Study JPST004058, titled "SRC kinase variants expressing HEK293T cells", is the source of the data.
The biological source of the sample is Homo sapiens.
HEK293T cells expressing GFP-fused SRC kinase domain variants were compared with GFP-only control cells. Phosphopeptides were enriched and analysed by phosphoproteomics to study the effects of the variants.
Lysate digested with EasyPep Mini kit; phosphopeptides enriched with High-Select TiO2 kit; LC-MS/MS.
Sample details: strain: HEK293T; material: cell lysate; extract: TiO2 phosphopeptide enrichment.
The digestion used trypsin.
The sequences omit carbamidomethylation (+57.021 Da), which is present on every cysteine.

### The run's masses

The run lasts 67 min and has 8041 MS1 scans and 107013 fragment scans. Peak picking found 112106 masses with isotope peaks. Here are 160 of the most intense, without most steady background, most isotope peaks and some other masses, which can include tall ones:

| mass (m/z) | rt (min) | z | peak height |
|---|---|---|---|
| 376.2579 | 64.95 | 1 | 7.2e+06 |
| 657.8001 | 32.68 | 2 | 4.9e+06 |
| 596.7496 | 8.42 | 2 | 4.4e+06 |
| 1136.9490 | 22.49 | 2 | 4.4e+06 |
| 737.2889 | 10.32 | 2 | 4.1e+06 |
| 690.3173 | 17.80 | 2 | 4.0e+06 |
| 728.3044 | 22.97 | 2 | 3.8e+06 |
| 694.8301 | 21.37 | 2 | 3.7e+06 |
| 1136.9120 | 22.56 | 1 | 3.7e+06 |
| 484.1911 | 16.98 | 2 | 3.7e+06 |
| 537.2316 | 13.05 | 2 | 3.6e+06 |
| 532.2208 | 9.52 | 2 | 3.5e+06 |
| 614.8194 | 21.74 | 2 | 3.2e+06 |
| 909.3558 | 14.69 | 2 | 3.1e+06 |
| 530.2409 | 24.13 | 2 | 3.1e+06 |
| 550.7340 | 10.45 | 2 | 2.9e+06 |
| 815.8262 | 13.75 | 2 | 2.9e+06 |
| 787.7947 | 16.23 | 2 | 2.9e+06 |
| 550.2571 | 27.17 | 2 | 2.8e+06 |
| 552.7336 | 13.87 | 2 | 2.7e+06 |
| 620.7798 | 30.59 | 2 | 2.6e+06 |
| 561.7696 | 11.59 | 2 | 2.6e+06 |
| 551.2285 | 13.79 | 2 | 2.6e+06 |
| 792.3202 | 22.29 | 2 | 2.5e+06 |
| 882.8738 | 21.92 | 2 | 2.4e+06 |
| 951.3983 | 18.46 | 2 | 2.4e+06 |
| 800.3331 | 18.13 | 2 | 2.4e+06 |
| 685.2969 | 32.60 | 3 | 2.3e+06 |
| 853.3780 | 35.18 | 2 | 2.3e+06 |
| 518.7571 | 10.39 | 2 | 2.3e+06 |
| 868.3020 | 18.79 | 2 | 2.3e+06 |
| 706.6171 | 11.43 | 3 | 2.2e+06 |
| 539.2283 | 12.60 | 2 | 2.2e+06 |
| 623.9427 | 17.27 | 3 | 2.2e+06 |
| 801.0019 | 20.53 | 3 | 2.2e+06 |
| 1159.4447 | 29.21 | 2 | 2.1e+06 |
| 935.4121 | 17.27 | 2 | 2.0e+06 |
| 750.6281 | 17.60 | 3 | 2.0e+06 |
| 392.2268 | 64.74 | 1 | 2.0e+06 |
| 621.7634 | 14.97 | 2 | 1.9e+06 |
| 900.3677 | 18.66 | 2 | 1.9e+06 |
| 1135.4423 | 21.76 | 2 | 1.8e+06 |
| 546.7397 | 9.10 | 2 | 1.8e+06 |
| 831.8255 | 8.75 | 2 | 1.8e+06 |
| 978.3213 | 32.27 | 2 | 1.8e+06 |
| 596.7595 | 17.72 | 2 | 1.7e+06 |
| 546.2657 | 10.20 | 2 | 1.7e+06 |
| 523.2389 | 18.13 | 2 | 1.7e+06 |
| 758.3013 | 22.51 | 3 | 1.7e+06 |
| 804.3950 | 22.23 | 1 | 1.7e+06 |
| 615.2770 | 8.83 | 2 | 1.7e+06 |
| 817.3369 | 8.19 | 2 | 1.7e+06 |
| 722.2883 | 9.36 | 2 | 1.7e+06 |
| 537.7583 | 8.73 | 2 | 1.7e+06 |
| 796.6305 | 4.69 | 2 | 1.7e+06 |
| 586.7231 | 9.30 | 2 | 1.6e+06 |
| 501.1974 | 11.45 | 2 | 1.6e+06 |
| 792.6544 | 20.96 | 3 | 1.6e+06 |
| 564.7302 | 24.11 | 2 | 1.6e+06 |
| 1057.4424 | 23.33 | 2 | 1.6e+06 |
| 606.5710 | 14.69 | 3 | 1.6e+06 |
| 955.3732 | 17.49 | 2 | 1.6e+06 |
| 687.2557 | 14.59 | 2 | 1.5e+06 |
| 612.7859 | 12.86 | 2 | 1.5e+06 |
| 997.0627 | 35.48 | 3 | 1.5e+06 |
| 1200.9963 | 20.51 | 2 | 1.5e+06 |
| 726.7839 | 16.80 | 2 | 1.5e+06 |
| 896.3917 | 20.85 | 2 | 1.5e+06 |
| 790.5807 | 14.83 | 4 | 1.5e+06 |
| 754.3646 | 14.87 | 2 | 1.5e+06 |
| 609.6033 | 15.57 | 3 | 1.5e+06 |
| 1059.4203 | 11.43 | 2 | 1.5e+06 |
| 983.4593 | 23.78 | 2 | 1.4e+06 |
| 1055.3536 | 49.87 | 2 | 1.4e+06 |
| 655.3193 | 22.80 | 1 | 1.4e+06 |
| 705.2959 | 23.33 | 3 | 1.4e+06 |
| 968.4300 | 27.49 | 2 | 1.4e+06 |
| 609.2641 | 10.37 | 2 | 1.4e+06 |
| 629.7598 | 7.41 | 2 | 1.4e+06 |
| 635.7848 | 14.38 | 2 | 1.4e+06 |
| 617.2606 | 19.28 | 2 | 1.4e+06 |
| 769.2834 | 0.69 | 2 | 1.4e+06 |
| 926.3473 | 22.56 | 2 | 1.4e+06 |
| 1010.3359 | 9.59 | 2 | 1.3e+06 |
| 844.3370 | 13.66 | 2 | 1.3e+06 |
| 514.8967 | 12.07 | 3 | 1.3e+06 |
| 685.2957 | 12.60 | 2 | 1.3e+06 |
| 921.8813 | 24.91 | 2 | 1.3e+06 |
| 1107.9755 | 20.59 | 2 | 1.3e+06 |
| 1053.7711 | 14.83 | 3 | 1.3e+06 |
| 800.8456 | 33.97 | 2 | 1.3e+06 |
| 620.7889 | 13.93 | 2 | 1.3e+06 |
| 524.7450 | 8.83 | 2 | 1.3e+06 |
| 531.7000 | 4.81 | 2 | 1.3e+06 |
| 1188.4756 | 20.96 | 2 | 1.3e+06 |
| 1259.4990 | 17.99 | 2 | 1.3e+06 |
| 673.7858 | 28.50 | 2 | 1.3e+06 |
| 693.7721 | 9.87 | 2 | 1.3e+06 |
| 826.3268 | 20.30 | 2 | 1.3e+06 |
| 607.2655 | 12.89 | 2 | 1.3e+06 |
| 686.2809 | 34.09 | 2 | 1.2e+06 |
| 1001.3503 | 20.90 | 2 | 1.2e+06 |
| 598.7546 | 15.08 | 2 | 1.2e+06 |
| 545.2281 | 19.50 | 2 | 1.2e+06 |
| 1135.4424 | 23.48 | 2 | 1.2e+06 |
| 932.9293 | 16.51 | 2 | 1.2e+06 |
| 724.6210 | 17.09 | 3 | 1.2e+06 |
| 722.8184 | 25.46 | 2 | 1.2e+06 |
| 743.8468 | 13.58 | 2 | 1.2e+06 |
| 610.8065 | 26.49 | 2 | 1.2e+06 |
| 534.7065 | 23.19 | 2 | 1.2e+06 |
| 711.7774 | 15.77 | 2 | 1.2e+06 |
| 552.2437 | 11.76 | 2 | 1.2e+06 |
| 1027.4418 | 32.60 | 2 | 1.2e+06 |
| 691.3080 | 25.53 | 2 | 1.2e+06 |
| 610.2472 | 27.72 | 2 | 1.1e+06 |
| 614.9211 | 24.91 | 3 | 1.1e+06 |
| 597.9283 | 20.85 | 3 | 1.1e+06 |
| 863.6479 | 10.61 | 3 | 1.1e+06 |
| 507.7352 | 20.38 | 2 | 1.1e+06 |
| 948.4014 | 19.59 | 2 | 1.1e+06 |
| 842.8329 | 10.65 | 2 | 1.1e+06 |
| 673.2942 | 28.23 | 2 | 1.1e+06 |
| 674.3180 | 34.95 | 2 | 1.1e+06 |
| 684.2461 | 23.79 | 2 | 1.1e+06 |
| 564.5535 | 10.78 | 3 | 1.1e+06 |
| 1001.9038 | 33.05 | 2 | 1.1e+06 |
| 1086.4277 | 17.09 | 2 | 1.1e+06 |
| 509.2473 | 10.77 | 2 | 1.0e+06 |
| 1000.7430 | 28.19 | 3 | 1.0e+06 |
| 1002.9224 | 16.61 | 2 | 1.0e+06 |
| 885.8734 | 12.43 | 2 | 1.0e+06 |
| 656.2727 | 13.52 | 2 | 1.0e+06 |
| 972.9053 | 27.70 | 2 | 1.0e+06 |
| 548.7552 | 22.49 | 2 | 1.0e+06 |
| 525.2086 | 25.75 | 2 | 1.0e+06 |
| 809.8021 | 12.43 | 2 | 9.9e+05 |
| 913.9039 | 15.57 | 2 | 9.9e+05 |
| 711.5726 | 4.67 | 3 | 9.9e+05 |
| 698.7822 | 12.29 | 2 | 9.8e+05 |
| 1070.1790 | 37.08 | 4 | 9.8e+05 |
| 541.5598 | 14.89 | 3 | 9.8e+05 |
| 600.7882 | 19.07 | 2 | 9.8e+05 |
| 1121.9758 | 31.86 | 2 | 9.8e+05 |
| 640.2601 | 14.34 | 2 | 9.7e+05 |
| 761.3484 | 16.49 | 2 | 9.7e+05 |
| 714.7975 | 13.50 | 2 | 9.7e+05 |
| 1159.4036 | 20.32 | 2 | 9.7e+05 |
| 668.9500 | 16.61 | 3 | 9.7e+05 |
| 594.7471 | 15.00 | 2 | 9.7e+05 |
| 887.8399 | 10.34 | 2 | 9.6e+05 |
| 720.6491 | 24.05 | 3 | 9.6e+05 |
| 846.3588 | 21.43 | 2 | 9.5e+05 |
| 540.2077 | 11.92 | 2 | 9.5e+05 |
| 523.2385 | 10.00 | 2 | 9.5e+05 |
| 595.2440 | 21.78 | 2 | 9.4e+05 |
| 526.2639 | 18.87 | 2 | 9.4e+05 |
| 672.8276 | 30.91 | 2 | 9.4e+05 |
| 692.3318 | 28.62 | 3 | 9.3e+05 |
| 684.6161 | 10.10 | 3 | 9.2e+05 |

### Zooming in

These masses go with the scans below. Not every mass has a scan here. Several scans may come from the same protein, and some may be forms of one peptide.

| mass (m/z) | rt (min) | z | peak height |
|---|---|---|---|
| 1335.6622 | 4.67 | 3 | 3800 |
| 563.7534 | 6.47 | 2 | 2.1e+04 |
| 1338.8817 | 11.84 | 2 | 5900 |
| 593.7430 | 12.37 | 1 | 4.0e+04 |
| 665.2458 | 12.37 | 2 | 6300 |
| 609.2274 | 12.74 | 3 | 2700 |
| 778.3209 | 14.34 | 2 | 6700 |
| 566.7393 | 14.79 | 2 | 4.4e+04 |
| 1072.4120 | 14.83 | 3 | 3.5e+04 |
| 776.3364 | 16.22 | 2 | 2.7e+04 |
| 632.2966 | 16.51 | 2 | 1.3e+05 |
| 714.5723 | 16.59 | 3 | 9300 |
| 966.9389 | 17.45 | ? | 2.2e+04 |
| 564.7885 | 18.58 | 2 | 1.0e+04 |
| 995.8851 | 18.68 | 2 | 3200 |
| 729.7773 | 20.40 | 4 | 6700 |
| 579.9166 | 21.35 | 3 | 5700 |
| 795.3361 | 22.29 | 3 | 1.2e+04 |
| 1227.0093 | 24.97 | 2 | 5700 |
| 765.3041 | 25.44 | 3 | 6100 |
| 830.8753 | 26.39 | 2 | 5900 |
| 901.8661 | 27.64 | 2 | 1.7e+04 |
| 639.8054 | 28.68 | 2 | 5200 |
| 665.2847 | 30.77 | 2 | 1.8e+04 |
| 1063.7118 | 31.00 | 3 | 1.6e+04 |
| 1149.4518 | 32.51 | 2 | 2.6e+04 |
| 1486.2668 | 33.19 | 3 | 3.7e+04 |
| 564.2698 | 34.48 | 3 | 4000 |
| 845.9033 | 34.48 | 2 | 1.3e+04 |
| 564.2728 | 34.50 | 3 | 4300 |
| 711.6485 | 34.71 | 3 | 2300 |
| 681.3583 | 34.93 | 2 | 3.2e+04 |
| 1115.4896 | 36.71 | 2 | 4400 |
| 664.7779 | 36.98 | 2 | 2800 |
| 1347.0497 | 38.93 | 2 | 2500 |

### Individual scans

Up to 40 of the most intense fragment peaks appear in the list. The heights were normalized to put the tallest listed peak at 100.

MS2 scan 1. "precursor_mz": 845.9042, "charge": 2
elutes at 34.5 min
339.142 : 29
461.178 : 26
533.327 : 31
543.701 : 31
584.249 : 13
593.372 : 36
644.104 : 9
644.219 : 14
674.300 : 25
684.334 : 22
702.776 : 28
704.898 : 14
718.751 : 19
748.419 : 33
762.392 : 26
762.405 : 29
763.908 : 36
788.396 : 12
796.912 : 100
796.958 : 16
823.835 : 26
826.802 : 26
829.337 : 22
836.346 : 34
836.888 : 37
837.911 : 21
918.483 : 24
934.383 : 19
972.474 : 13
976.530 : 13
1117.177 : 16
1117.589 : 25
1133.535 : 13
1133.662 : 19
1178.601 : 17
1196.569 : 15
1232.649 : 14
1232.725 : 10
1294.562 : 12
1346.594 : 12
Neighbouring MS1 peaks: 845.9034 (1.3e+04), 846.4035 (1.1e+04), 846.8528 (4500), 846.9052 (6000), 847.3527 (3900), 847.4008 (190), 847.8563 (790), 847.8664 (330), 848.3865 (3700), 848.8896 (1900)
Possible identities:
- S(ph)PPVLGSAAAS(ph)PVHLK (fairly high, 85%)
Labelled peaks: [(593.372, "y5"), (762.405, "y15++"), (461.178, "b4"), (1294.562, "b13"), (1196.569, "b13-H3PO4"), (796.912, "precursor-H3PO4++"), (836.888, "precursor-H2O++")]

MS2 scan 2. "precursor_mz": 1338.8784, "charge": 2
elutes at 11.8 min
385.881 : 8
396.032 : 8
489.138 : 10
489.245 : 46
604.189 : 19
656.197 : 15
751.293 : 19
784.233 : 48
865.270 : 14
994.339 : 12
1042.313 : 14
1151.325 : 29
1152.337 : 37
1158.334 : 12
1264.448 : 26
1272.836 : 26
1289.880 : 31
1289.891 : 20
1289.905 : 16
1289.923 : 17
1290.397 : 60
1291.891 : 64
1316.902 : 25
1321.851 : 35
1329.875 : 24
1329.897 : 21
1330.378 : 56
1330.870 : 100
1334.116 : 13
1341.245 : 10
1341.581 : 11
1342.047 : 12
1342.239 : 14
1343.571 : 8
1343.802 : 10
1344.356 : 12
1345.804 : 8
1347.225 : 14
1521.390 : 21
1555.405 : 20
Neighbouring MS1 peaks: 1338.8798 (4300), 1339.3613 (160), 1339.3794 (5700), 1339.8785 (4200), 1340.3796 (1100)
Possible identities: none found

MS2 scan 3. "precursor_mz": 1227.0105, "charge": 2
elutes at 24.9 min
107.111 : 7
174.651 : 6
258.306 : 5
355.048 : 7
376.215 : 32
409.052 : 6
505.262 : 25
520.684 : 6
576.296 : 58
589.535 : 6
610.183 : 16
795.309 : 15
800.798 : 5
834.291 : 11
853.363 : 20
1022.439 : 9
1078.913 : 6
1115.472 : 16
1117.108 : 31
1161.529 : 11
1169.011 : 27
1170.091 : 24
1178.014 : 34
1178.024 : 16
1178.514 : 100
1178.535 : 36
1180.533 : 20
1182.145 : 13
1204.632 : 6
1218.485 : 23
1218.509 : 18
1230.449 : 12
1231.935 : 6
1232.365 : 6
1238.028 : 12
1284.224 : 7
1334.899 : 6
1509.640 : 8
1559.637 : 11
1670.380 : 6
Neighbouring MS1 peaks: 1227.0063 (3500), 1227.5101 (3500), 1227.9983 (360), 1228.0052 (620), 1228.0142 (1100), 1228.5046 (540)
Possible identities:
- RQDS(ph)DLVQCGVTSPSS(ph)AEATGK (very low, 30%)
- RQDS(ph)DLVQCGVTS(ph)PSSAEATGK (very low, 25%)
- RQDS(ph)DLVQCGVTSPS(ph)SAEATGK (very low, 20%)
- RQDS(ph)DLVQCGVT(ph)SPSSAEATGK (very low, 10%)
Labelled peaks, taking the likeliest candidate: [(376.215, "y4"), (505.262, "y5"), (576.296, "y6"), (1115.472, "y11"), (1559.637, "y15"), (795.309, "b6"), (1022.439, "b8"), (1178.014, "precursor-H3PO4++"), (1218.485, "precursor-NH3++")]

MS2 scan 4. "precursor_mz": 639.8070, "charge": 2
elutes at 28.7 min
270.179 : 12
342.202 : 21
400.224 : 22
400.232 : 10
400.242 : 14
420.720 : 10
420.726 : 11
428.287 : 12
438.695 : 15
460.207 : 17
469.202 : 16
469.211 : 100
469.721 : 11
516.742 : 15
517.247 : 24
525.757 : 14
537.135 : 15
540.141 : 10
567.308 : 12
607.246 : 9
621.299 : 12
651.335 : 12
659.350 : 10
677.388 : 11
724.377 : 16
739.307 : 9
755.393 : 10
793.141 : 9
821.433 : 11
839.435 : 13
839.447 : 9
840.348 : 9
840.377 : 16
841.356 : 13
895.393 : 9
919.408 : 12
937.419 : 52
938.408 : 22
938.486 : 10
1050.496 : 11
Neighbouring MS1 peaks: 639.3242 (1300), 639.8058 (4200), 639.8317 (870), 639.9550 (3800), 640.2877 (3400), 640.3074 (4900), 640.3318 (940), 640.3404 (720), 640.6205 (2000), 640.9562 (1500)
Possible identities:
- LDIPTGTT(ph)PQR (medium, 65%)
- LDIPT(ph)GTTPQR (very low, 20%)
- LDIPTGT(ph)TPQR (very low, 15%)
Labelled peaks, taking the likeliest candidate: [(400.232, "y3"), (739.307, "y6"), (840.348, "y7"), (937.419, "y8"), (469.211, "y8++"), (1050.496, "y9"), (525.757, "y9++"), (342.202, "b3"), (839.435, "y8-H3PO4"), (919.408, "y8-H2O"), (460.207, "y8-H2O++"), (516.742, "y9-H2O++"), (517.247, "y9-NH3++")]

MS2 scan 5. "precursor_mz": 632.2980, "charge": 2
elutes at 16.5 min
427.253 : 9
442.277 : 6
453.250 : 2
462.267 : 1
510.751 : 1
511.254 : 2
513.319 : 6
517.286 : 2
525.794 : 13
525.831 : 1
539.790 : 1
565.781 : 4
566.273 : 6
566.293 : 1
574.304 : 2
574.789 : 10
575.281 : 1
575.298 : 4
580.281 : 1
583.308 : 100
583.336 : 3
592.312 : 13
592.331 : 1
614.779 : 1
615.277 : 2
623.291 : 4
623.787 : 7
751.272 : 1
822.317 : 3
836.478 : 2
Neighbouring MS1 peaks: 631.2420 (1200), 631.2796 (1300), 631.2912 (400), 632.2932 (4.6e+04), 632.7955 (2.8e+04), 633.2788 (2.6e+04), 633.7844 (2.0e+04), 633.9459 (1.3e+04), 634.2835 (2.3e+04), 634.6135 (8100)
Possible identities:
- DQS(ph)PSRAPGLR (fairly high, 95%)
Labelled peaks: [(442.277, "y4"), (513.319, "y5"), (427.253, "y8++"), (510.751, "y9++"), (574.789, "y10++"), (751.272, "b6"), (822.317, "b7"), (836.478, "y8-NH3"), (525.794, "y10-H3PO4++"), (565.781, "y10-H2O++"), (566.273, "y10-NH3++"), (583.308, "precursor-H3PO4++"), (623.291, "precursor-H2O++"), (623.787, "precursor-NH3++")]

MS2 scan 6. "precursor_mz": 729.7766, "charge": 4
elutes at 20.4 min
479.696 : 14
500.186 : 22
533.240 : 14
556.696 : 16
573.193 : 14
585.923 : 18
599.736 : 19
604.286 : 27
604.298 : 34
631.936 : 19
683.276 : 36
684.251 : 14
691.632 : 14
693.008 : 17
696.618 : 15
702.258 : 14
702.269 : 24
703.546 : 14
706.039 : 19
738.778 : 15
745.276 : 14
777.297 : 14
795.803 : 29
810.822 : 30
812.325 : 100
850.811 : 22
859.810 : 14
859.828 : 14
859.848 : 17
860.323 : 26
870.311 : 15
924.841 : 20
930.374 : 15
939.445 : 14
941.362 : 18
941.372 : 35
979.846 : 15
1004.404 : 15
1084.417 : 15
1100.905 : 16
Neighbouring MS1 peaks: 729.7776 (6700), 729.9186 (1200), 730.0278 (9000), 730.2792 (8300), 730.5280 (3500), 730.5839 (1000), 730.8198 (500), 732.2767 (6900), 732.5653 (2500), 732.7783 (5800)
Possible identities:
- MHDGELEEQEEDDEKSDS(ph)EGGDLDK (low, 50%)
- MHDGELEEQEEDDEKS(ph)DSEGGDLDK (low, 40%)
Labelled peaks, taking the likeliest candidate: [(604.298, "y6"), (859.810, "y15++"), (702.258, "y18+++"), (745.276, "y19+++"), (683.276, "b6"), (812.325, "b7"), (941.362, "b8"), (599.736, "b10++"), (1004.404, "y10-H3PO4"), (810.822, "y15-H3PO4++"), (850.811, "y15-H2O++"), (979.846, "y17-NH3++")]

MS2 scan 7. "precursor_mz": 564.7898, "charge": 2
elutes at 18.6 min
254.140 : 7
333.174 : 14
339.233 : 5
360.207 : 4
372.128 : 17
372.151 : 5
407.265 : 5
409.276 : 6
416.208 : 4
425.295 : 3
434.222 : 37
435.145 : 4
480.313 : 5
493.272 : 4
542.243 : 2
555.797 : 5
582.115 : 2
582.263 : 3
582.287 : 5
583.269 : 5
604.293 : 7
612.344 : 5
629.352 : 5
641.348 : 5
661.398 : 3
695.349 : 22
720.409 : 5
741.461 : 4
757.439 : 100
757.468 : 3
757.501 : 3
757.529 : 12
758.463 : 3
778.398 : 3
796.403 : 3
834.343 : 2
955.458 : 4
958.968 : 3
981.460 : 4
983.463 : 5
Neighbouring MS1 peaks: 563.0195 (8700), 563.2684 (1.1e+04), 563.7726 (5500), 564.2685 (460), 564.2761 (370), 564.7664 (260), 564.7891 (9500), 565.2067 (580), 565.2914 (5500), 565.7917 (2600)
Possible identities:
- Y(ph)KPLITGEK (high, 99%)
Labelled peaks: [(333.174, "y3"), (434.222, "y4"), (757.439, "y7"), (372.128, "b2"), (582.263, "b4"), (695.349, "b5"), (796.403, "b6"), (416.208, "y4-H2O")]

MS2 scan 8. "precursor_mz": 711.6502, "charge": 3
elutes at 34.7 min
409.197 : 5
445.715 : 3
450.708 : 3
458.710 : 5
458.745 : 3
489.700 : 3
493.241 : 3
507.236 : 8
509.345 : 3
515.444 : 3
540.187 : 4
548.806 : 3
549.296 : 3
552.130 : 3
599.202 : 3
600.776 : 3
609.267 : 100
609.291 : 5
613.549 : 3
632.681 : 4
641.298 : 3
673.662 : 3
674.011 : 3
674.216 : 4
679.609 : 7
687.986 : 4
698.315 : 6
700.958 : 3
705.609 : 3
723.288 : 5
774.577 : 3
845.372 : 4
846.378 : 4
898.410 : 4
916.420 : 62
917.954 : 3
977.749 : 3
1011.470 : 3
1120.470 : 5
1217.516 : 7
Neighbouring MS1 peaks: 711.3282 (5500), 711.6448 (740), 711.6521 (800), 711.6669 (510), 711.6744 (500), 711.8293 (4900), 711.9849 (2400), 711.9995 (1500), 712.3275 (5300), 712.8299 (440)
Possible identities:
- AERDPEFAPPSDY(ph)FVGQK (low, 55%)
- AERDPEFAPPS(ph)DYFVGQK (very low, 5%)
Labelled peaks, taking the likeliest candidate: [(1120.470, "y9"), (1217.516, "y10"), (609.267, "y10++"), (698.315, "b6"), (845.372, "b7"), (916.420, "b8"), (458.710, "b8++"), (507.236, "b9++"), (898.410, "b8-H2O"), (846.378, "b7 isotope")]

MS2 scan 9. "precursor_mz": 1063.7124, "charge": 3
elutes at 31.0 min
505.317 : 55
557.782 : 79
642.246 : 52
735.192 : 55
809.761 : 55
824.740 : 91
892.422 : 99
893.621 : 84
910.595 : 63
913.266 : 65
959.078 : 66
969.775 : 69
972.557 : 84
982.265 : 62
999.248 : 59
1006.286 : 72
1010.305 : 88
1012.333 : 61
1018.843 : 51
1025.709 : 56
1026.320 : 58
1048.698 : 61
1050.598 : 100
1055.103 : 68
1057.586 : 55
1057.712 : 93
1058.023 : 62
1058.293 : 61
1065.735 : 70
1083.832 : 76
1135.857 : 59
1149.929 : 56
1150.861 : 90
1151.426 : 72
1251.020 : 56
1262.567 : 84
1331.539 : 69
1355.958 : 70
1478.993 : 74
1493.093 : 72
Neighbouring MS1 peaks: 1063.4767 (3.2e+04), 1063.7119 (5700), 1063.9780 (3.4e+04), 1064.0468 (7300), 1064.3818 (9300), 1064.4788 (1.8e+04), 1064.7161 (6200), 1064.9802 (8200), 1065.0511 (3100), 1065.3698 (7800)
Possible identities:
- DHNS(ph)EDEDEDKY(ph)ADDIDMPGQNFDSK (low, 60%)
Labelled peaks: [(892.422, "y8"), (969.775, "b15++"), (1026.320, "b16++"), (1083.832, "b17++"), (1057.712, "precursor-H2O+++"), (1058.023, "precursor-NH3+++")]

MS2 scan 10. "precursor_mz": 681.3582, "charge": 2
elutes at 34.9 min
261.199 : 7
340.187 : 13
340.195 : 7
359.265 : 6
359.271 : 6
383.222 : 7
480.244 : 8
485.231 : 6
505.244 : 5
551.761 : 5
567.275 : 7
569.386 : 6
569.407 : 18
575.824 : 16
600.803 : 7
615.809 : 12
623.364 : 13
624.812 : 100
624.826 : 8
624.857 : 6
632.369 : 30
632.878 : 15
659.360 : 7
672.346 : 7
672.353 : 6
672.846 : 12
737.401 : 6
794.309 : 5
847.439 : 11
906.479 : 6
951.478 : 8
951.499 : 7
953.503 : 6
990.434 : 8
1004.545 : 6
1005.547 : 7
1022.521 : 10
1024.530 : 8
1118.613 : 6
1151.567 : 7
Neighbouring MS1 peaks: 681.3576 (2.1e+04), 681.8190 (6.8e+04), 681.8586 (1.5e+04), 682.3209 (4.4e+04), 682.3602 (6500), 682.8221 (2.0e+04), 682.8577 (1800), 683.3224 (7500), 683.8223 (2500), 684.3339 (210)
Possible identities:
- LPEASQS(ph)PLVLK (fairly high, 85%)
- LPEAS(ph)QSPLVLK (very low, 10%)
Labelled peaks, taking the likeliest candidate: [(359.265, "y3"), (569.407, "y5"), (951.499, "y8"), (1022.521, "y9"), (1151.567, "y10"), (624.812, "y11++"), (340.187, "b3"), (847.439, "y7-NH3"), (567.275, "y10-H2O++"), (575.824, "y11-H3PO4++"), (615.809, "y11-H2O++"), (480.244, "b5-H2O"), (1004.545, "b10-H3PO4"), (632.369, "precursor-H3PO4++"), (672.353, "precursor-H2O++"), (672.846, "precursor-NH3++"), (1005.547, "b10-H3PO4 isotope")]

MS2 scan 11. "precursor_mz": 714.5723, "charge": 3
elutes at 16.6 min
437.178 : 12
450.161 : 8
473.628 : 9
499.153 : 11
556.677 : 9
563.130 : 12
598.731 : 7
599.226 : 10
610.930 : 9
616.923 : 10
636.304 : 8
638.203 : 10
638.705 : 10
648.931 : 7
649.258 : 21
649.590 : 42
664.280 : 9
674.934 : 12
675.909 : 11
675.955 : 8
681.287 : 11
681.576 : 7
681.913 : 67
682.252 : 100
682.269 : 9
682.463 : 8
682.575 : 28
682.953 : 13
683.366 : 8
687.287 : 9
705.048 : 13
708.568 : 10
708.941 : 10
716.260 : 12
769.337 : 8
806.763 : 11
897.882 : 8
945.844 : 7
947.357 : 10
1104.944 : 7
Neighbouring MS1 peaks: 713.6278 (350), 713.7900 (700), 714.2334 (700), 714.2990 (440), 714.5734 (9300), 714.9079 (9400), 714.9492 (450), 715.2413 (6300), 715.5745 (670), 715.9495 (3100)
Possible identities: none found

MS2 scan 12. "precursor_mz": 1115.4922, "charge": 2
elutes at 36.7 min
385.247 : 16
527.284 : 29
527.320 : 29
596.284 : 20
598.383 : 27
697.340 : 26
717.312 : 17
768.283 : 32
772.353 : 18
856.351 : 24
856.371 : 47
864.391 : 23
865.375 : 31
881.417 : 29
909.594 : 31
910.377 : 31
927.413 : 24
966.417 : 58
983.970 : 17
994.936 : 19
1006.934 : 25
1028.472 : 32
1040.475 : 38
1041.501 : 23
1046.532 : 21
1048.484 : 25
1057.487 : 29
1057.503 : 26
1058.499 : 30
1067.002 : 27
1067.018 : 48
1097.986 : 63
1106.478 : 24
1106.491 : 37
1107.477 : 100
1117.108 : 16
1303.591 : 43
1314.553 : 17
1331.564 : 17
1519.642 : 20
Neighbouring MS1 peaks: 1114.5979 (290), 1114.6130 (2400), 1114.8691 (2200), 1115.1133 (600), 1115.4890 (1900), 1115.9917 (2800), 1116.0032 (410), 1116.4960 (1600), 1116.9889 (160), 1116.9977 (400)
Possible identities:
- EIGINEDQFQEACTS(ph)PLAK (low, 55%)
Labelled peaks: [(856.371, "y7"), (927.413, "y8"), (1331.564, "y11"), (527.284, "b5"), (1303.591, "b11"), (910.377, "y8-NH3"), (1314.553, "y11-NH3"), (881.417, "b8-H2O"), (1028.472, "b9-H2O"), (1106.491, "precursor-H2O++")]

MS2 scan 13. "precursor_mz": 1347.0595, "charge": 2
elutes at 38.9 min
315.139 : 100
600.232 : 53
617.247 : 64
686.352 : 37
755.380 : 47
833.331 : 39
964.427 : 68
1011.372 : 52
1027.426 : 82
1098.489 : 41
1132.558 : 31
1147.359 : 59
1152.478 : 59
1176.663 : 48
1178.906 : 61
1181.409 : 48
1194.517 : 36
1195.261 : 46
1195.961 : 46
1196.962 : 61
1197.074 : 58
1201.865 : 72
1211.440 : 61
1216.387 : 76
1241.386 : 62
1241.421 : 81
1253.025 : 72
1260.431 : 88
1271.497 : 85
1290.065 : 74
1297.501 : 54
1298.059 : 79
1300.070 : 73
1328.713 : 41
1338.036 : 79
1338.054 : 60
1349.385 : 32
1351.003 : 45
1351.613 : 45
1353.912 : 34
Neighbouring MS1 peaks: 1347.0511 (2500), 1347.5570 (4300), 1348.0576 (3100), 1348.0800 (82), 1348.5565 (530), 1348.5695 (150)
Possible identities:
- ESSSPESFITEEVDESSS(ph)PQQGTR (medium, 80%)
Labelled peaks: [(686.352, "y6"), (1027.426, "y9"), (1271.497, "y11"), (617.247, "b6"), (964.427, "b9"), (1194.517, "b11"), (755.380, "y7-H3PO4"), (833.331, "b8-H2O"), (1298.059, "precursor-H3PO4++"), (1338.054, "precursor-H2O++")]

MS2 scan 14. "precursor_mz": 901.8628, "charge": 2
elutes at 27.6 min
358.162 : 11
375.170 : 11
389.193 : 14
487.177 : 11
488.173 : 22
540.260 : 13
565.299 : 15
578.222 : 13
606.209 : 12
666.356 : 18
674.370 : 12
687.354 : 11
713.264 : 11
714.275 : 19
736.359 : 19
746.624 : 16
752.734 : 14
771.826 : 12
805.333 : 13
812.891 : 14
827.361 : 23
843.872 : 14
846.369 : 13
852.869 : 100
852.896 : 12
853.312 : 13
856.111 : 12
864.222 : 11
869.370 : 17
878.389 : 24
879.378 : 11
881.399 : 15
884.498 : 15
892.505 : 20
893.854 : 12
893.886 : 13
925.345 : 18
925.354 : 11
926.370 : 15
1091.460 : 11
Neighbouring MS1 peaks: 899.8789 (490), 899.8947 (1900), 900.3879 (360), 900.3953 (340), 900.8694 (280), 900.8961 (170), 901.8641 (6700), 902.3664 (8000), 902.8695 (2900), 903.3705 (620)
Possible identities:
- YRS(ph)PEPDPY(ph)LSYR (very low, 35%)
- YRS(ph)PEPDPYLSY(ph)R (very low, 30%)
- YRS(ph)PEPDPYLS(ph)YR (very low, 25%)
Labelled peaks, taking the likeliest candidate: [(878.389, "y6"), (487.177, "b3"), (713.264, "b5"), (925.345, "b7"), (389.193, "b3-H3PO4"), (827.361, "b7-H3PO4"), (852.869, "precursor-H3PO4++")]

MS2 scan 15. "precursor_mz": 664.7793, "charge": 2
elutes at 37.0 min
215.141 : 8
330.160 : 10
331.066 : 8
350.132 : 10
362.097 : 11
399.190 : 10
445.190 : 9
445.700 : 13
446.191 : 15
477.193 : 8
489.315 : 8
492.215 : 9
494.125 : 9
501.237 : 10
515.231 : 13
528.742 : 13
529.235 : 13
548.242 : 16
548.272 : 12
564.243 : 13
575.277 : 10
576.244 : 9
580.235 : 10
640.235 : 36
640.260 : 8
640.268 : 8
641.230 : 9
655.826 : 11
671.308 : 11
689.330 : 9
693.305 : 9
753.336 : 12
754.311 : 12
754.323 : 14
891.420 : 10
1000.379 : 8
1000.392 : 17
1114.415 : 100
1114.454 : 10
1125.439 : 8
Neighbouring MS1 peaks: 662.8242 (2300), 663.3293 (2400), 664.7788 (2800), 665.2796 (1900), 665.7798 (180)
Possible identities:
- TLDDMISY(ph)YK (medium, 80%)
- TLDDMISYY(ph)K (very low, 20%)
Labelled peaks, taking the likeliest candidate: [(640.235, "y4"), (753.336, "y5"), (1114.415, "y8"), (215.141, "b2"), (330.160, "b3"), (445.190, "b4"), (576.244, "b5"), (689.330, "b6"), (671.308, "b6-H2O"), (548.242, "a5")]

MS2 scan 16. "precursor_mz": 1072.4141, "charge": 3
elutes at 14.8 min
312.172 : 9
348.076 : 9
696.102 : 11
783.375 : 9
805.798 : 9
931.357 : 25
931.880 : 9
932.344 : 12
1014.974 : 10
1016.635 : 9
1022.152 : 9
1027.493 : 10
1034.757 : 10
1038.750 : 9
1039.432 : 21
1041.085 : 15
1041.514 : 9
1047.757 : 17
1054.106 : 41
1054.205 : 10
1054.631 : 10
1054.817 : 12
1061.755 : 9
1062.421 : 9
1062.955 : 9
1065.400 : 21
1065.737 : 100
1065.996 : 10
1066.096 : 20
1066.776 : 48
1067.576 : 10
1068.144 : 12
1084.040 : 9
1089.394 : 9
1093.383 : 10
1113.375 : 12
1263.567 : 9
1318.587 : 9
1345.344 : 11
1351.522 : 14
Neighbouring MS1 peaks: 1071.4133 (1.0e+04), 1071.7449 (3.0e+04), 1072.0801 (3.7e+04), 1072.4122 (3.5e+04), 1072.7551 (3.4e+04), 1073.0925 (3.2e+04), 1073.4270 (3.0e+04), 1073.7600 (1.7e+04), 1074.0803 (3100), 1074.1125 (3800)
Possible identities: no peptide assigned

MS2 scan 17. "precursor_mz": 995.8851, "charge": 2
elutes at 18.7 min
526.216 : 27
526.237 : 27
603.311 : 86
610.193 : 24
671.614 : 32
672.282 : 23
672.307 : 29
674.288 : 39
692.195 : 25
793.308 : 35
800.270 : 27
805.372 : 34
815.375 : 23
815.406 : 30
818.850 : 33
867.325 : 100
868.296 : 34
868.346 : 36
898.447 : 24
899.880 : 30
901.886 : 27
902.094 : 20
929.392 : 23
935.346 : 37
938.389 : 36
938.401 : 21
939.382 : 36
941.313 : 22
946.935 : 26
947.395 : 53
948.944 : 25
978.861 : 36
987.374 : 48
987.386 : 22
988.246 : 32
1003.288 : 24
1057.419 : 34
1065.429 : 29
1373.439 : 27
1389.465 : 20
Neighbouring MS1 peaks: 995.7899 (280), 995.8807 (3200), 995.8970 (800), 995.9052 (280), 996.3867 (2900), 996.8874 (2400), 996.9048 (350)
Possible identities:
- QEPTSESS(ph)MEDSPTTER (very low, 35%)
- QEPTSESSMEDS(ph)PTTER (very low, 35%)
- QEPTSES(ph)SMEDSPTTER (very low, 15%)
Labelled peaks, taking the likeliest candidate: [(603.311, "y5"), (805.372, "y7"), (867.325, "y15++"), (672.282, "b6"), (526.216, "b5-NH3"), (987.374, "precursor-NH3++")]

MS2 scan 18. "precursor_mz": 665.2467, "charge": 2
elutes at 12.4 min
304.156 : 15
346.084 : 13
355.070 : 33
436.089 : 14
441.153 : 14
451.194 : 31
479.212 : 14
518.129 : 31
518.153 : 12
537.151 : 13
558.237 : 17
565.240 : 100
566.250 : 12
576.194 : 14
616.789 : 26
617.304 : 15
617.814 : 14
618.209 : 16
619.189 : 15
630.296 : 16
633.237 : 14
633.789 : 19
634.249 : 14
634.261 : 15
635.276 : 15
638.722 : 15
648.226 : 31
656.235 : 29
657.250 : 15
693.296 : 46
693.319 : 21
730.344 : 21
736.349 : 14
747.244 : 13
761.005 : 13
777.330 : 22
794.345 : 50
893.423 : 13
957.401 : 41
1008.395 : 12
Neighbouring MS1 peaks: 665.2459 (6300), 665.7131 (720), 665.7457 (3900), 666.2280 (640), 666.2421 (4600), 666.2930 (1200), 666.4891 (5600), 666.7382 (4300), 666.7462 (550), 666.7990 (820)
Possible identities:
- EY(ph)YTQNM(ox)ER (high, 99%)
Labelled peaks: [(304.156, "y2"), (451.194, "y3"), (565.240, "y4"), (693.296, "y5"), (794.345, "y6"), (957.401, "y7"), (479.212, "y7++"), (730.344, "y6-CH4SO"), (777.330, "y6-NH3"), (355.070, "b2-H2O"), (518.129, "b3-H2O"), (619.189, "b4-H2O"), (747.244, "b5-H2O"), (656.235, "precursor-H2O++")]

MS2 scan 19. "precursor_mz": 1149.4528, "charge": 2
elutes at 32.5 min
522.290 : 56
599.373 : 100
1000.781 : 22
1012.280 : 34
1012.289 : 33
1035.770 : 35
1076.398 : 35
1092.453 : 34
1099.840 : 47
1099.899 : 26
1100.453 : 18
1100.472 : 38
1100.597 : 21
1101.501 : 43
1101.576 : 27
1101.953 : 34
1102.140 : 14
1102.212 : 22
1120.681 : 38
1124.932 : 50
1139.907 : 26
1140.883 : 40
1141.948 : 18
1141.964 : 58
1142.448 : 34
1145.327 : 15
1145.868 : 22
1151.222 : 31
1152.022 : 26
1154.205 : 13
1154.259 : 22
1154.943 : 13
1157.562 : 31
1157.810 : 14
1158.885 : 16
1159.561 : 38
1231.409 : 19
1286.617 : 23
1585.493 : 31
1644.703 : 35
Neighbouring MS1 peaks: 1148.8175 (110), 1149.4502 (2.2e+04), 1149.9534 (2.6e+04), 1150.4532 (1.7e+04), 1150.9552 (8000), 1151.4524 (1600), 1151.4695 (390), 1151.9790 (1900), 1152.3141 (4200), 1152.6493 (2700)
Possible identities:
- NGGEDT(ph)DNEEGEEENPLEIK (fairly high, 90%)
Labelled peaks: [(599.373, "y5"), (1157.562, "y10"), (1286.617, "y11"), (1644.703, "y14"), (1012.289, "b9"), (1585.493, "b14"), (1100.453, "precursor-H3PO4++")]

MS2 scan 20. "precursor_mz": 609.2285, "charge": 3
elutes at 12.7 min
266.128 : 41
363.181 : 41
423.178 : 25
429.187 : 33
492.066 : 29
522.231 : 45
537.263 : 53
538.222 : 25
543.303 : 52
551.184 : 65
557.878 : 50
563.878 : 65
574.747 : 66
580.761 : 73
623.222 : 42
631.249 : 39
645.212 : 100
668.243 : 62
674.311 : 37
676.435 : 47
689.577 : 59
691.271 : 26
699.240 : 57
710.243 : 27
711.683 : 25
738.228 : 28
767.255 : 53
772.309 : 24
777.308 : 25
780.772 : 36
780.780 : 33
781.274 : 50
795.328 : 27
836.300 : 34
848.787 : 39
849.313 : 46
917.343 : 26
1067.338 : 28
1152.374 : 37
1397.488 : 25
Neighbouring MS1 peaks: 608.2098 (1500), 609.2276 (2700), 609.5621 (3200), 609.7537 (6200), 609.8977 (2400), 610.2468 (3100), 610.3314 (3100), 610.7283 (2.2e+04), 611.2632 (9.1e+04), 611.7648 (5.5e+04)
Possible identities:
- HQYSDYDY(ph)HSSSEK (fairly high, 85%)
- HQYSDY(ph)DYHSSSEK (very low, 15%)
Labelled peaks, taking the likeliest candidate: [(363.181, "y3"), (674.311, "y6"), (917.343, "y7"), (1397.488, "y11"), (699.240, "y11++"), (780.780, "y12++"), (266.128, "b2"), (429.187, "b3"), (631.249, "b5"), (1152.374, "b8"), (645.212, "b9++"), (836.300, "y13-NH3++"), (767.255, "b12-NH3++")]

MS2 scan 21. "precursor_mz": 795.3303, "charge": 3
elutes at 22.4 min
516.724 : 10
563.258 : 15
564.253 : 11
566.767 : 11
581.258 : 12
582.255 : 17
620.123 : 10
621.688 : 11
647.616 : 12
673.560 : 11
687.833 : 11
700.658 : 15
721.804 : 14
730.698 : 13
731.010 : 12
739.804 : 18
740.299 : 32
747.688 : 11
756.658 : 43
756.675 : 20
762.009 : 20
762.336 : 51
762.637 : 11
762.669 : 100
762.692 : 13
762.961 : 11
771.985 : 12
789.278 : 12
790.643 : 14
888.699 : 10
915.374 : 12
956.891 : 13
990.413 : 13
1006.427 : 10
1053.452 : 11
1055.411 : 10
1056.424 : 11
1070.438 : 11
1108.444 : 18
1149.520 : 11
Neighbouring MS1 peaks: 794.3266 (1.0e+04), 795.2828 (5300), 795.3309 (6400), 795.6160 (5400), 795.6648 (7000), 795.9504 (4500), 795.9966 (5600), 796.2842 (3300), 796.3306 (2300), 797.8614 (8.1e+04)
Possible identities:
- APDSTLRS(ph)PSS(ph)PIHEEDEEK (low, 55%)
- APDSTLRS(ph)PS(ph)SPIHEEDEEK (very low, 10%)
- APDSTLRSPS(ph)S(ph)PIHEEDEEK (very low, 10%)
- APDS(ph)TLRSPSS(ph)PIHEEDEEK (very low, 5%)
Labelled peaks, taking the likeliest candidate: [(915.374, "y7"), (563.258, "y9++"), (956.891, "y15++"), (1108.444, "y18++"), (581.258, "b11-H3PO4++"), (1070.438, "b19-H3PO4++"), (762.669, "precursor-H3PO4+++")]

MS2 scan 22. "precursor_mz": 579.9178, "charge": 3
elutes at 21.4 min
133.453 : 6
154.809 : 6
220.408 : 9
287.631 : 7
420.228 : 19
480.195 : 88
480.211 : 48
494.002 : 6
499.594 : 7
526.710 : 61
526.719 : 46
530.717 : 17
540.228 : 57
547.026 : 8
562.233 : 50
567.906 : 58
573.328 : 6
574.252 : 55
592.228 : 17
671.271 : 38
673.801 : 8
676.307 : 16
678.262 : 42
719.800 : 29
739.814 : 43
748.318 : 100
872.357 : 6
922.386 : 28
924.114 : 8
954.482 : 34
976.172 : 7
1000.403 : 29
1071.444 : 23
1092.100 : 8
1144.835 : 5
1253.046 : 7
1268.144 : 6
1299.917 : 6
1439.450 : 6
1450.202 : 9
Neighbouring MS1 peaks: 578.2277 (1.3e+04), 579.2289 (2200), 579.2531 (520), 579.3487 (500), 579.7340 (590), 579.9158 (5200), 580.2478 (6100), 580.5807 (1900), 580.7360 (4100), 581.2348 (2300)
Possible identities:
- ELGPSMAPEDHY(ph)RR (fairly high, 90%)
Labelled peaks: [(574.252, "y3"), (287.631, "y3++"), (526.719, "y7++"), (562.233, "y8++"), (671.271, "y10++"), (719.800, "y11++"), (748.318, "y12++")]

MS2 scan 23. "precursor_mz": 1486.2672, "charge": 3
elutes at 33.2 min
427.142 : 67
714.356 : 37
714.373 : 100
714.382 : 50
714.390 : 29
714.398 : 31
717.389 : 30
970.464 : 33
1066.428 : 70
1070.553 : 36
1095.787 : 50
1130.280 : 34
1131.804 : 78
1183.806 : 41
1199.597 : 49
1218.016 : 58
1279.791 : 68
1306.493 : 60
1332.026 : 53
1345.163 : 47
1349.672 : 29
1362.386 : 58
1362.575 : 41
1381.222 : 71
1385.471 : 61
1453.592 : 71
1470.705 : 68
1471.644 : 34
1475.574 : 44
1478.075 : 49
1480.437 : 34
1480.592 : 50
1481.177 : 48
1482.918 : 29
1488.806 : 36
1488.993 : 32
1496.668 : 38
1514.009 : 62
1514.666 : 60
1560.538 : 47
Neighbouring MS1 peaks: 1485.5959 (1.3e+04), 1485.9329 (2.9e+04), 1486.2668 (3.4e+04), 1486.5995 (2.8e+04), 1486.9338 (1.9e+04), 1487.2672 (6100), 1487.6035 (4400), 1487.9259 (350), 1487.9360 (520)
Possible identities:
- EADEEGGENGPADQGFQPQEEEEREDS(ph)DTEEQVPEALER picked at isotope +2 (low, 50%)
Labelled peaks: [(714.382, "y6"), (1070.553, "y9"), (1199.597, "y10"), (1362.575, "y22++"), (427.142, "b4-H2O"), (1306.493, "b24-NH3++")]

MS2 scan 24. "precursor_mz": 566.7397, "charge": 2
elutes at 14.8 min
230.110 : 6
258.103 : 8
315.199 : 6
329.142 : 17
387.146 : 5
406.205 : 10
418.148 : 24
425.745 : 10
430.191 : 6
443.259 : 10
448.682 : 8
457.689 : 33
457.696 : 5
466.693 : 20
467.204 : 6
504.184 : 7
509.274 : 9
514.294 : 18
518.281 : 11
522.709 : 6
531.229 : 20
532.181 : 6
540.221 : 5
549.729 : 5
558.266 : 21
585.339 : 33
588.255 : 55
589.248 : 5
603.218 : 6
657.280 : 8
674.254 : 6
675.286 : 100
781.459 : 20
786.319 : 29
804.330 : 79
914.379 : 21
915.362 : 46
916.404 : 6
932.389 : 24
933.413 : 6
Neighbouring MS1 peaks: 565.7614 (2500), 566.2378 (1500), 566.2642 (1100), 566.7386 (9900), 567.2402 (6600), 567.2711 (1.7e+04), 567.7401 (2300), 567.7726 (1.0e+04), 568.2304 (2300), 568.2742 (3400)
Possible identities:
- AEQESGLY(ph)R (high, 99%)
Labelled peaks: [(418.148, "y2"), (531.229, "y3"), (588.255, "y4"), (675.286, "y5"), (804.330, "y6"), (932.389, "y7"), (466.693, "y7++"), (329.142, "b3"), (657.280, "y5-H2O"), (786.319, "y6-H2O"), (914.379, "y7-H2O"), (915.362, "y7-NH3"), (457.689, "y7-H2O++"), (522.709, "y8-NH3++")]

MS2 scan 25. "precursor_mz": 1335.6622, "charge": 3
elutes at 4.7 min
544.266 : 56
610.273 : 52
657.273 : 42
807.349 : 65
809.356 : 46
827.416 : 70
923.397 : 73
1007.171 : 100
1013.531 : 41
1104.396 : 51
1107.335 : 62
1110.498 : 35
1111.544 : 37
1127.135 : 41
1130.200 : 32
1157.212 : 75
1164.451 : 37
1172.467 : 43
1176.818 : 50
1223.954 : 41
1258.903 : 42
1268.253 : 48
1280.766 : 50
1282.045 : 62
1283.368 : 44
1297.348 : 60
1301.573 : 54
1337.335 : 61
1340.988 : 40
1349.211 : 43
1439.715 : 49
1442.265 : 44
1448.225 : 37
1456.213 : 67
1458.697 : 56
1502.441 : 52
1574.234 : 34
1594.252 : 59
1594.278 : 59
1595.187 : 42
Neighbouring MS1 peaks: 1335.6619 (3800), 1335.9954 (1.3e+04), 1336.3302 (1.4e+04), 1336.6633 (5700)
Possible identities:
- LLCVFALDRFGDFVS(ph)DEVVAPVRETCAQTLGVVLK picked at isotope +1 (very low, 30%)
- LLCVFALDRFGDFVSDEVVAPVRET(ph)CAQTLGVVLK picked at isotope +1 (very low, 15%)
Labelled peaks, taking the likeliest candidate: [(1594.278, "y28++"), (827.416, "b14++"), (1458.697, "b25++"), (1574.234, "b27++")]

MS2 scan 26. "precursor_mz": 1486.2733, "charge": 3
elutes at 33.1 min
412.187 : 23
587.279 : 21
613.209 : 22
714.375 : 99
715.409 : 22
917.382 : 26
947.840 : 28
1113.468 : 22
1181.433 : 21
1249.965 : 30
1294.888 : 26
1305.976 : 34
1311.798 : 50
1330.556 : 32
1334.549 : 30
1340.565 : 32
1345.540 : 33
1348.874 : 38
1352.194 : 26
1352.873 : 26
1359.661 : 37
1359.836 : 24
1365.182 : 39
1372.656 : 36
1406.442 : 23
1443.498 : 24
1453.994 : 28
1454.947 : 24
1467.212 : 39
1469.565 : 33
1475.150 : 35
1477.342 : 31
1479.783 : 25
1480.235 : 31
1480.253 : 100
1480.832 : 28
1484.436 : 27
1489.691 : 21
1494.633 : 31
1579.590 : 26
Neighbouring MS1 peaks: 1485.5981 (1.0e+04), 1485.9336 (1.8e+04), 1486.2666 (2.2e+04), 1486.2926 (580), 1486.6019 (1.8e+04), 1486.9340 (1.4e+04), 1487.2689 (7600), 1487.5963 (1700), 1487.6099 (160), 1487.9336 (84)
Possible identities:
- EADEEGGENGPADQGFQPQEEEEREDS(ph)DTEEQVPEALER picked at isotope +2 (very low, 25%)
- EADEEGGENGPADQGFQPQEEEEREDSDT(ph)EEQVPEALER picked at isotope +2 (very low, 20%)
- EADEEGGEN(deam)GPADQGFQPQEEEEREDS(ph)DTEEQVPEALER picked at isotope +1 (very low, 10%)
Labelled peaks, taking the likeliest candidate: [(714.375, "y6"), (613.209, "b6-H2O"), (1579.590, "b29-H3PO4++")]

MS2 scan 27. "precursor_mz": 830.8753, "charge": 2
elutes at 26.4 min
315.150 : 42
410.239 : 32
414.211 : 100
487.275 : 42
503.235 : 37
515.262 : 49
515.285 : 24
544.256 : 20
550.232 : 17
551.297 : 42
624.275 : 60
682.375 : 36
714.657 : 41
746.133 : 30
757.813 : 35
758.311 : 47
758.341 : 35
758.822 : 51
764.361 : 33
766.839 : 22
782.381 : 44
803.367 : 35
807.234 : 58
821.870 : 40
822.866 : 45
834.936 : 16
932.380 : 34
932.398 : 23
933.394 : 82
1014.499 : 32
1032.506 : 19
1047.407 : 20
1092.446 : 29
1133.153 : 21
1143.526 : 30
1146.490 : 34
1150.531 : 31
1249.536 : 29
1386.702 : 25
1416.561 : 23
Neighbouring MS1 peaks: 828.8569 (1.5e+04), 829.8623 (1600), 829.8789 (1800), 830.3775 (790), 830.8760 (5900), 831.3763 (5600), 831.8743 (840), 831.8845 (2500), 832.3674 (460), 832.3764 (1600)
Possible identities:
- GAVWTVDEREY(ph)QK (high, 99%)
Labelled peaks: [(932.380, "y6"), (1047.407, "y7"), (1146.490, "y8"), (624.275, "y9++"), (766.839, "y11++"), (414.211, "b4"), (515.262, "b5"), (1014.499, "b9"), (1143.526, "b10"), (757.813, "b12++"), (1416.561, "y10-NH3"), (758.341, "y11-NH3++"), (821.870, "precursor-H2O++"), (758.311, "b12++ isotope")]

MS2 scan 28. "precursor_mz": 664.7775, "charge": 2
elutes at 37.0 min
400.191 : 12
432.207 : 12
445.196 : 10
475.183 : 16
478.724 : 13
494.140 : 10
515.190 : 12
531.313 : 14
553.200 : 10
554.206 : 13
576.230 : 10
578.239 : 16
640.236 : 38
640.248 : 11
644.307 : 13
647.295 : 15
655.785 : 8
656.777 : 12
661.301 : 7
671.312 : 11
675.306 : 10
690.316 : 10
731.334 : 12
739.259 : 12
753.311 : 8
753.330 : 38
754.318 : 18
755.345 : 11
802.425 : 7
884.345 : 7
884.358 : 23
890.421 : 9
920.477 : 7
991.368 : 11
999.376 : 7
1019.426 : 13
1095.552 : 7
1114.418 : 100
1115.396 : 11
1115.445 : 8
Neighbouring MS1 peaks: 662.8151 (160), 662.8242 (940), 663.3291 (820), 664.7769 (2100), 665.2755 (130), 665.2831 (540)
Possible identities:
- TLDDMISY(ph)YK (low, 60%)
- TLDDMISYY(ph)K (very low, 35%)
Labelled peaks, taking the likeliest candidate: [(553.200, "y3"), (640.236, "y4"), (753.330, "y5"), (884.358, "y6"), (999.376, "y7"), (1114.418, "y8"), (445.196, "b4"), (576.230, "b5"), (671.312, "b6-H2O"), (655.785, "precursor-H2O++"), (475.183, "int LDDM")]

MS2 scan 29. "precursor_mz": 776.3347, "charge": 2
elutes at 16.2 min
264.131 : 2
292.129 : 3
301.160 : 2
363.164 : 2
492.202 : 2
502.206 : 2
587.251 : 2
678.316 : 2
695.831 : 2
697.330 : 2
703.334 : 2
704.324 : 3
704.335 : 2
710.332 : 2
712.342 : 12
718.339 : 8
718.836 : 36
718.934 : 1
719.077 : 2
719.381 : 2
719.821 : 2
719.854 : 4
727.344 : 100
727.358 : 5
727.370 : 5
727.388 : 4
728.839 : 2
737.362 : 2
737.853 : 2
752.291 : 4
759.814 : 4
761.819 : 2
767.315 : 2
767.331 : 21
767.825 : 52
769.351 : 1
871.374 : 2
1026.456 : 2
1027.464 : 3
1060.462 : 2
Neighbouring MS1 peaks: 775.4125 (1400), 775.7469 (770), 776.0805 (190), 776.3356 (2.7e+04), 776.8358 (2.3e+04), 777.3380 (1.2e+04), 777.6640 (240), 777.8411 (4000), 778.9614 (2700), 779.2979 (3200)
Possible identities:
- QYAENYTRPS(ph)SR (low, 45%)
- QYAENYTRPSS(ph)R (low, 40%)
Labelled peaks, taking the likeliest candidate: [(1060.462, "y8"), (292.129, "b2"), (363.164, "b3"), (492.202, "b4"), (1026.456, "b8"), (752.291, "b6-NH3"), (264.131, "a2"), (727.344, "precursor-H3PO4++"), (767.331, "precursor-H2O++"), (767.825, "precursor-NH3++")]

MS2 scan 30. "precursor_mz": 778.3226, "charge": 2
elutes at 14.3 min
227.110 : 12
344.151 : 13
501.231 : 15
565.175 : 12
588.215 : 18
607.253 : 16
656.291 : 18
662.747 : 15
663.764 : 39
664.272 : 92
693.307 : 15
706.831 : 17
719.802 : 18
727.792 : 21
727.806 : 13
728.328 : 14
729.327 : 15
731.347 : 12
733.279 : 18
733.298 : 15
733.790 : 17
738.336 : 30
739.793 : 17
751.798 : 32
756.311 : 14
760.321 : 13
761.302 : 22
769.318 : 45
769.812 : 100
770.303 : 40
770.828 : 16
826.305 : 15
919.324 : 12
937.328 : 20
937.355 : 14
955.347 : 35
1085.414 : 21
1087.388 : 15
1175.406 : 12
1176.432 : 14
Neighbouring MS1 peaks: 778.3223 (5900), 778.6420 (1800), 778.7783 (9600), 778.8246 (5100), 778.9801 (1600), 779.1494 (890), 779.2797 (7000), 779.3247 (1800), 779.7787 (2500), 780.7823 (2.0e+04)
Possible identities:
- TQNKEESY(ph)DFSK (fairly high, 90%)
- TQNKEES(ph)YDFSK (very low, 5%)
Labelled peaks, taking the likeliest candidate: [(826.305, "y6"), (955.347, "y7"), (663.764, "y10++"), (727.792, "y11++"), (344.151, "b3"), (1175.406, "b9"), (588.215, "b9++"), (937.328, "y7-H2O"), (729.327, "precursor-H3PO4++"), (769.318, "precursor-H2O++"), (769.812, "precursor-NH3++"), (501.231, "int NKEE")]

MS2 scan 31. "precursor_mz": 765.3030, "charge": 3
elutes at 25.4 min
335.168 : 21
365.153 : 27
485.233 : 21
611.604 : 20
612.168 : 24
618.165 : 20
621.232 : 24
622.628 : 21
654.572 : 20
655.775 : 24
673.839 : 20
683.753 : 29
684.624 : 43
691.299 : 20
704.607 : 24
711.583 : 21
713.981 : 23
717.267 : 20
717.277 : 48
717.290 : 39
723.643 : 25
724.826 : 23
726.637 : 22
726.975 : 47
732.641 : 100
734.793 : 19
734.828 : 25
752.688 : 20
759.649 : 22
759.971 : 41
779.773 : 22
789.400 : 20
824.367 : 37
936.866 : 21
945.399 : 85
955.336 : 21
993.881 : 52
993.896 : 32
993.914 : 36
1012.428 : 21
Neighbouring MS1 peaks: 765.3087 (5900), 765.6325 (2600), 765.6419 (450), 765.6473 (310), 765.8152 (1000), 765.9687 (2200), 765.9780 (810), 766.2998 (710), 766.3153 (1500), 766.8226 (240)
Possible identities:
- GSYGS(ph)DAEEEEYRQQLSEH (very low, 25%)
- GSY(ph)GSDAEEEEYRQQLSEH (very low, 20%)
- GS(ph)YGSDAEEEEYRQQLSEH (very low, 10%)
Labelled peaks, taking the likeliest candidate: [(485.233, "y4"), (824.367, "y13++"), (993.896, "y16++"), (732.641, "precursor-H3PO4+++")]

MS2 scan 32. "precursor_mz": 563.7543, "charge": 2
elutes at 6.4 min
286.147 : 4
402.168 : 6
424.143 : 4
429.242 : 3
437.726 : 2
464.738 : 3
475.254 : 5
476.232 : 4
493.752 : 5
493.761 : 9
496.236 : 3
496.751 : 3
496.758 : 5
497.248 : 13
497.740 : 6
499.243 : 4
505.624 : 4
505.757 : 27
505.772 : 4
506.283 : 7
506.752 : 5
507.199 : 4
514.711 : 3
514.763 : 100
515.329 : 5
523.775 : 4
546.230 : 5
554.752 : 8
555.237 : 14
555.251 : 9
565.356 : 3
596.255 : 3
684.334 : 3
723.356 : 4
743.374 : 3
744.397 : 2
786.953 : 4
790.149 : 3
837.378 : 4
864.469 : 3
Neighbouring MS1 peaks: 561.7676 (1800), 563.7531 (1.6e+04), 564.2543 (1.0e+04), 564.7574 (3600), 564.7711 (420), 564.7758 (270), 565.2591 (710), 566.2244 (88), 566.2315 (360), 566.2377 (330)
Possible identities:
- ERDLS(ph)RDR (medium, 75%)
Labelled peaks: [(286.147, "b2"), (837.378, "b6"), (743.374, "y6-H3PO4"), (514.763, "precursor-H3PO4++"), (554.752, "precursor-H2O++"), (555.237, "precursor-NH3++"), (555.251, "precursor-H2O++ isotope")]

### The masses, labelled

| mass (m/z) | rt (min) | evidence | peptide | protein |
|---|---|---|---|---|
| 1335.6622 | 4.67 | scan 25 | LLCVFALDRFGDFVS(ph)DEVVAPVRETCAQTLGVVLK picked at isotope +1 (only a guess) | BTAF1, if the peptide is right |
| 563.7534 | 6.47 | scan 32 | ERDLS(ph)RDR (uncertain) | TJP2, if the peptide is right |
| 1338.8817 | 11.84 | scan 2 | no label | - |
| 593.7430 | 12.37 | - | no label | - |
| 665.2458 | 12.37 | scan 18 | EY(ph)YTQNM(ox)ER | RBM22 |
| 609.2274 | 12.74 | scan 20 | HQYSDYDY(ph)HSSSEK (site uncertain) | TJP2 |
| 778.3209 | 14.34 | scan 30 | TQNKEESY(ph)DFSK (site uncertain) | TJP2 |
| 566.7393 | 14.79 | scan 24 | AEQESGLY(ph)R | MDN1 |
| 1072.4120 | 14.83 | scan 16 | no label | - |
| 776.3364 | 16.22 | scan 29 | QYAENYTRPS(ph)SR (site uncertain) | LRRFIP2 |
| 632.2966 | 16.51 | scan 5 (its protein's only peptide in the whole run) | DQS(ph)PSRAPGLR | HMOX1 (rests on one peptide) |
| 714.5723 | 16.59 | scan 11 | no label | - |
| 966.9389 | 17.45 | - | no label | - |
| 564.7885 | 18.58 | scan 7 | Y(ph)KPLITGEK | NEK1 |
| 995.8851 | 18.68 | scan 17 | QEPTSESS(ph)MEDSPTTER (site uncertain) | BTAF1 |
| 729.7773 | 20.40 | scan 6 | MHDGELEEQEEDDEKSDS(ph)EGGDLDK (site uncertain) | MDN1 |
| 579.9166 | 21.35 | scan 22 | ELGPSMAPEDHY(ph)RR | SAMD11 |
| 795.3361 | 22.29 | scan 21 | APDSTLRS(ph)PSS(ph)PIHEEDEEK (uncertain) | MGRN1, if the peptide is right |
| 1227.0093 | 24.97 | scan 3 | RQDS(ph)DLVQCGVTSPSS(ph)AEATGK (site uncertain) | CBX8 |
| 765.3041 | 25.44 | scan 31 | GSYGS(ph)DAEEEEYRQQLSEH (only a guess) | TJP2, if the peptide is right |
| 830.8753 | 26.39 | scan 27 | GAVWTVDEREY(ph)QK | FOXP4 |
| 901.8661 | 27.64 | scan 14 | YRS(ph)PEPDPY(ph)LSYR (site uncertain) | CLK3 |
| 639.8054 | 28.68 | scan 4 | LDIPTGTT(ph)PQR (site uncertain) | KIF11 |
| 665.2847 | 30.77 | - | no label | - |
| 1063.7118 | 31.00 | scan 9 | DHNS(ph)EDEDEDKY(ph)ADDIDMPGQNFDSK (uncertain) | SLU7, if the peptide is right |
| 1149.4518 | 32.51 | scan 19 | NGGEDT(ph)DNEEGEEENPLEIK | MDN1 |
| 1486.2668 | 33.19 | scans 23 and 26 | EADEEGGENGPADQGFQPQEEEEREDS(ph)DTEEQVPEALER picked at isotope +2 (uncertain) | MDN1, if the peptide is right |
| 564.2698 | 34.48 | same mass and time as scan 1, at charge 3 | S(ph)PPVLGSAAAS(ph)PVHLK | BCL9 |
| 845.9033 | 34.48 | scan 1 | S(ph)PPVLGSAAAS(ph)PVHLK | BCL9 |
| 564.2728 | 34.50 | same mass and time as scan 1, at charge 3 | S(ph)PPVLGSAAAS(ph)PVHLK | BCL9 |
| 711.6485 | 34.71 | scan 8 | AERDPEFAPPSDY(ph)FVGQK (uncertain) | CCDC174, if the peptide is right |
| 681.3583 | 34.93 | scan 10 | LPEASQS(ph)PLVLK (site uncertain) | MTA1 |
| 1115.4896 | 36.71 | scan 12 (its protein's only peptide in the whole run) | EIGINEDQFQEACTS(ph)PLAK (uncertain) | CFAP36, if the peptide is right (rests on one peptide) |
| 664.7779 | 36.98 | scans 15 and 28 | TLDDMISY(ph)YK (site uncertain) | CCDC174 |
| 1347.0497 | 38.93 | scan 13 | ESSSPESFITEEVDESSS(ph)PQQGTR (uncertain) | MGRN1, if the peptide is right |

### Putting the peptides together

- Scans 6, 19 and 24: 3 peptides of Midasin (MDN1, Q9NU22). These scans cover residues 3546-3554, 4737-4761 and 4893-4912 of its 5596 residues. Scans 23 and 26 may belong here too.
- Scans 20 and 30: 2 peptides of Tight junction protein 2 (TJP2, Q9UDY2). These scans cover residues 421-434 and 1000-1011 of its 1190 residues. Scans 31 and 32 may belong here too.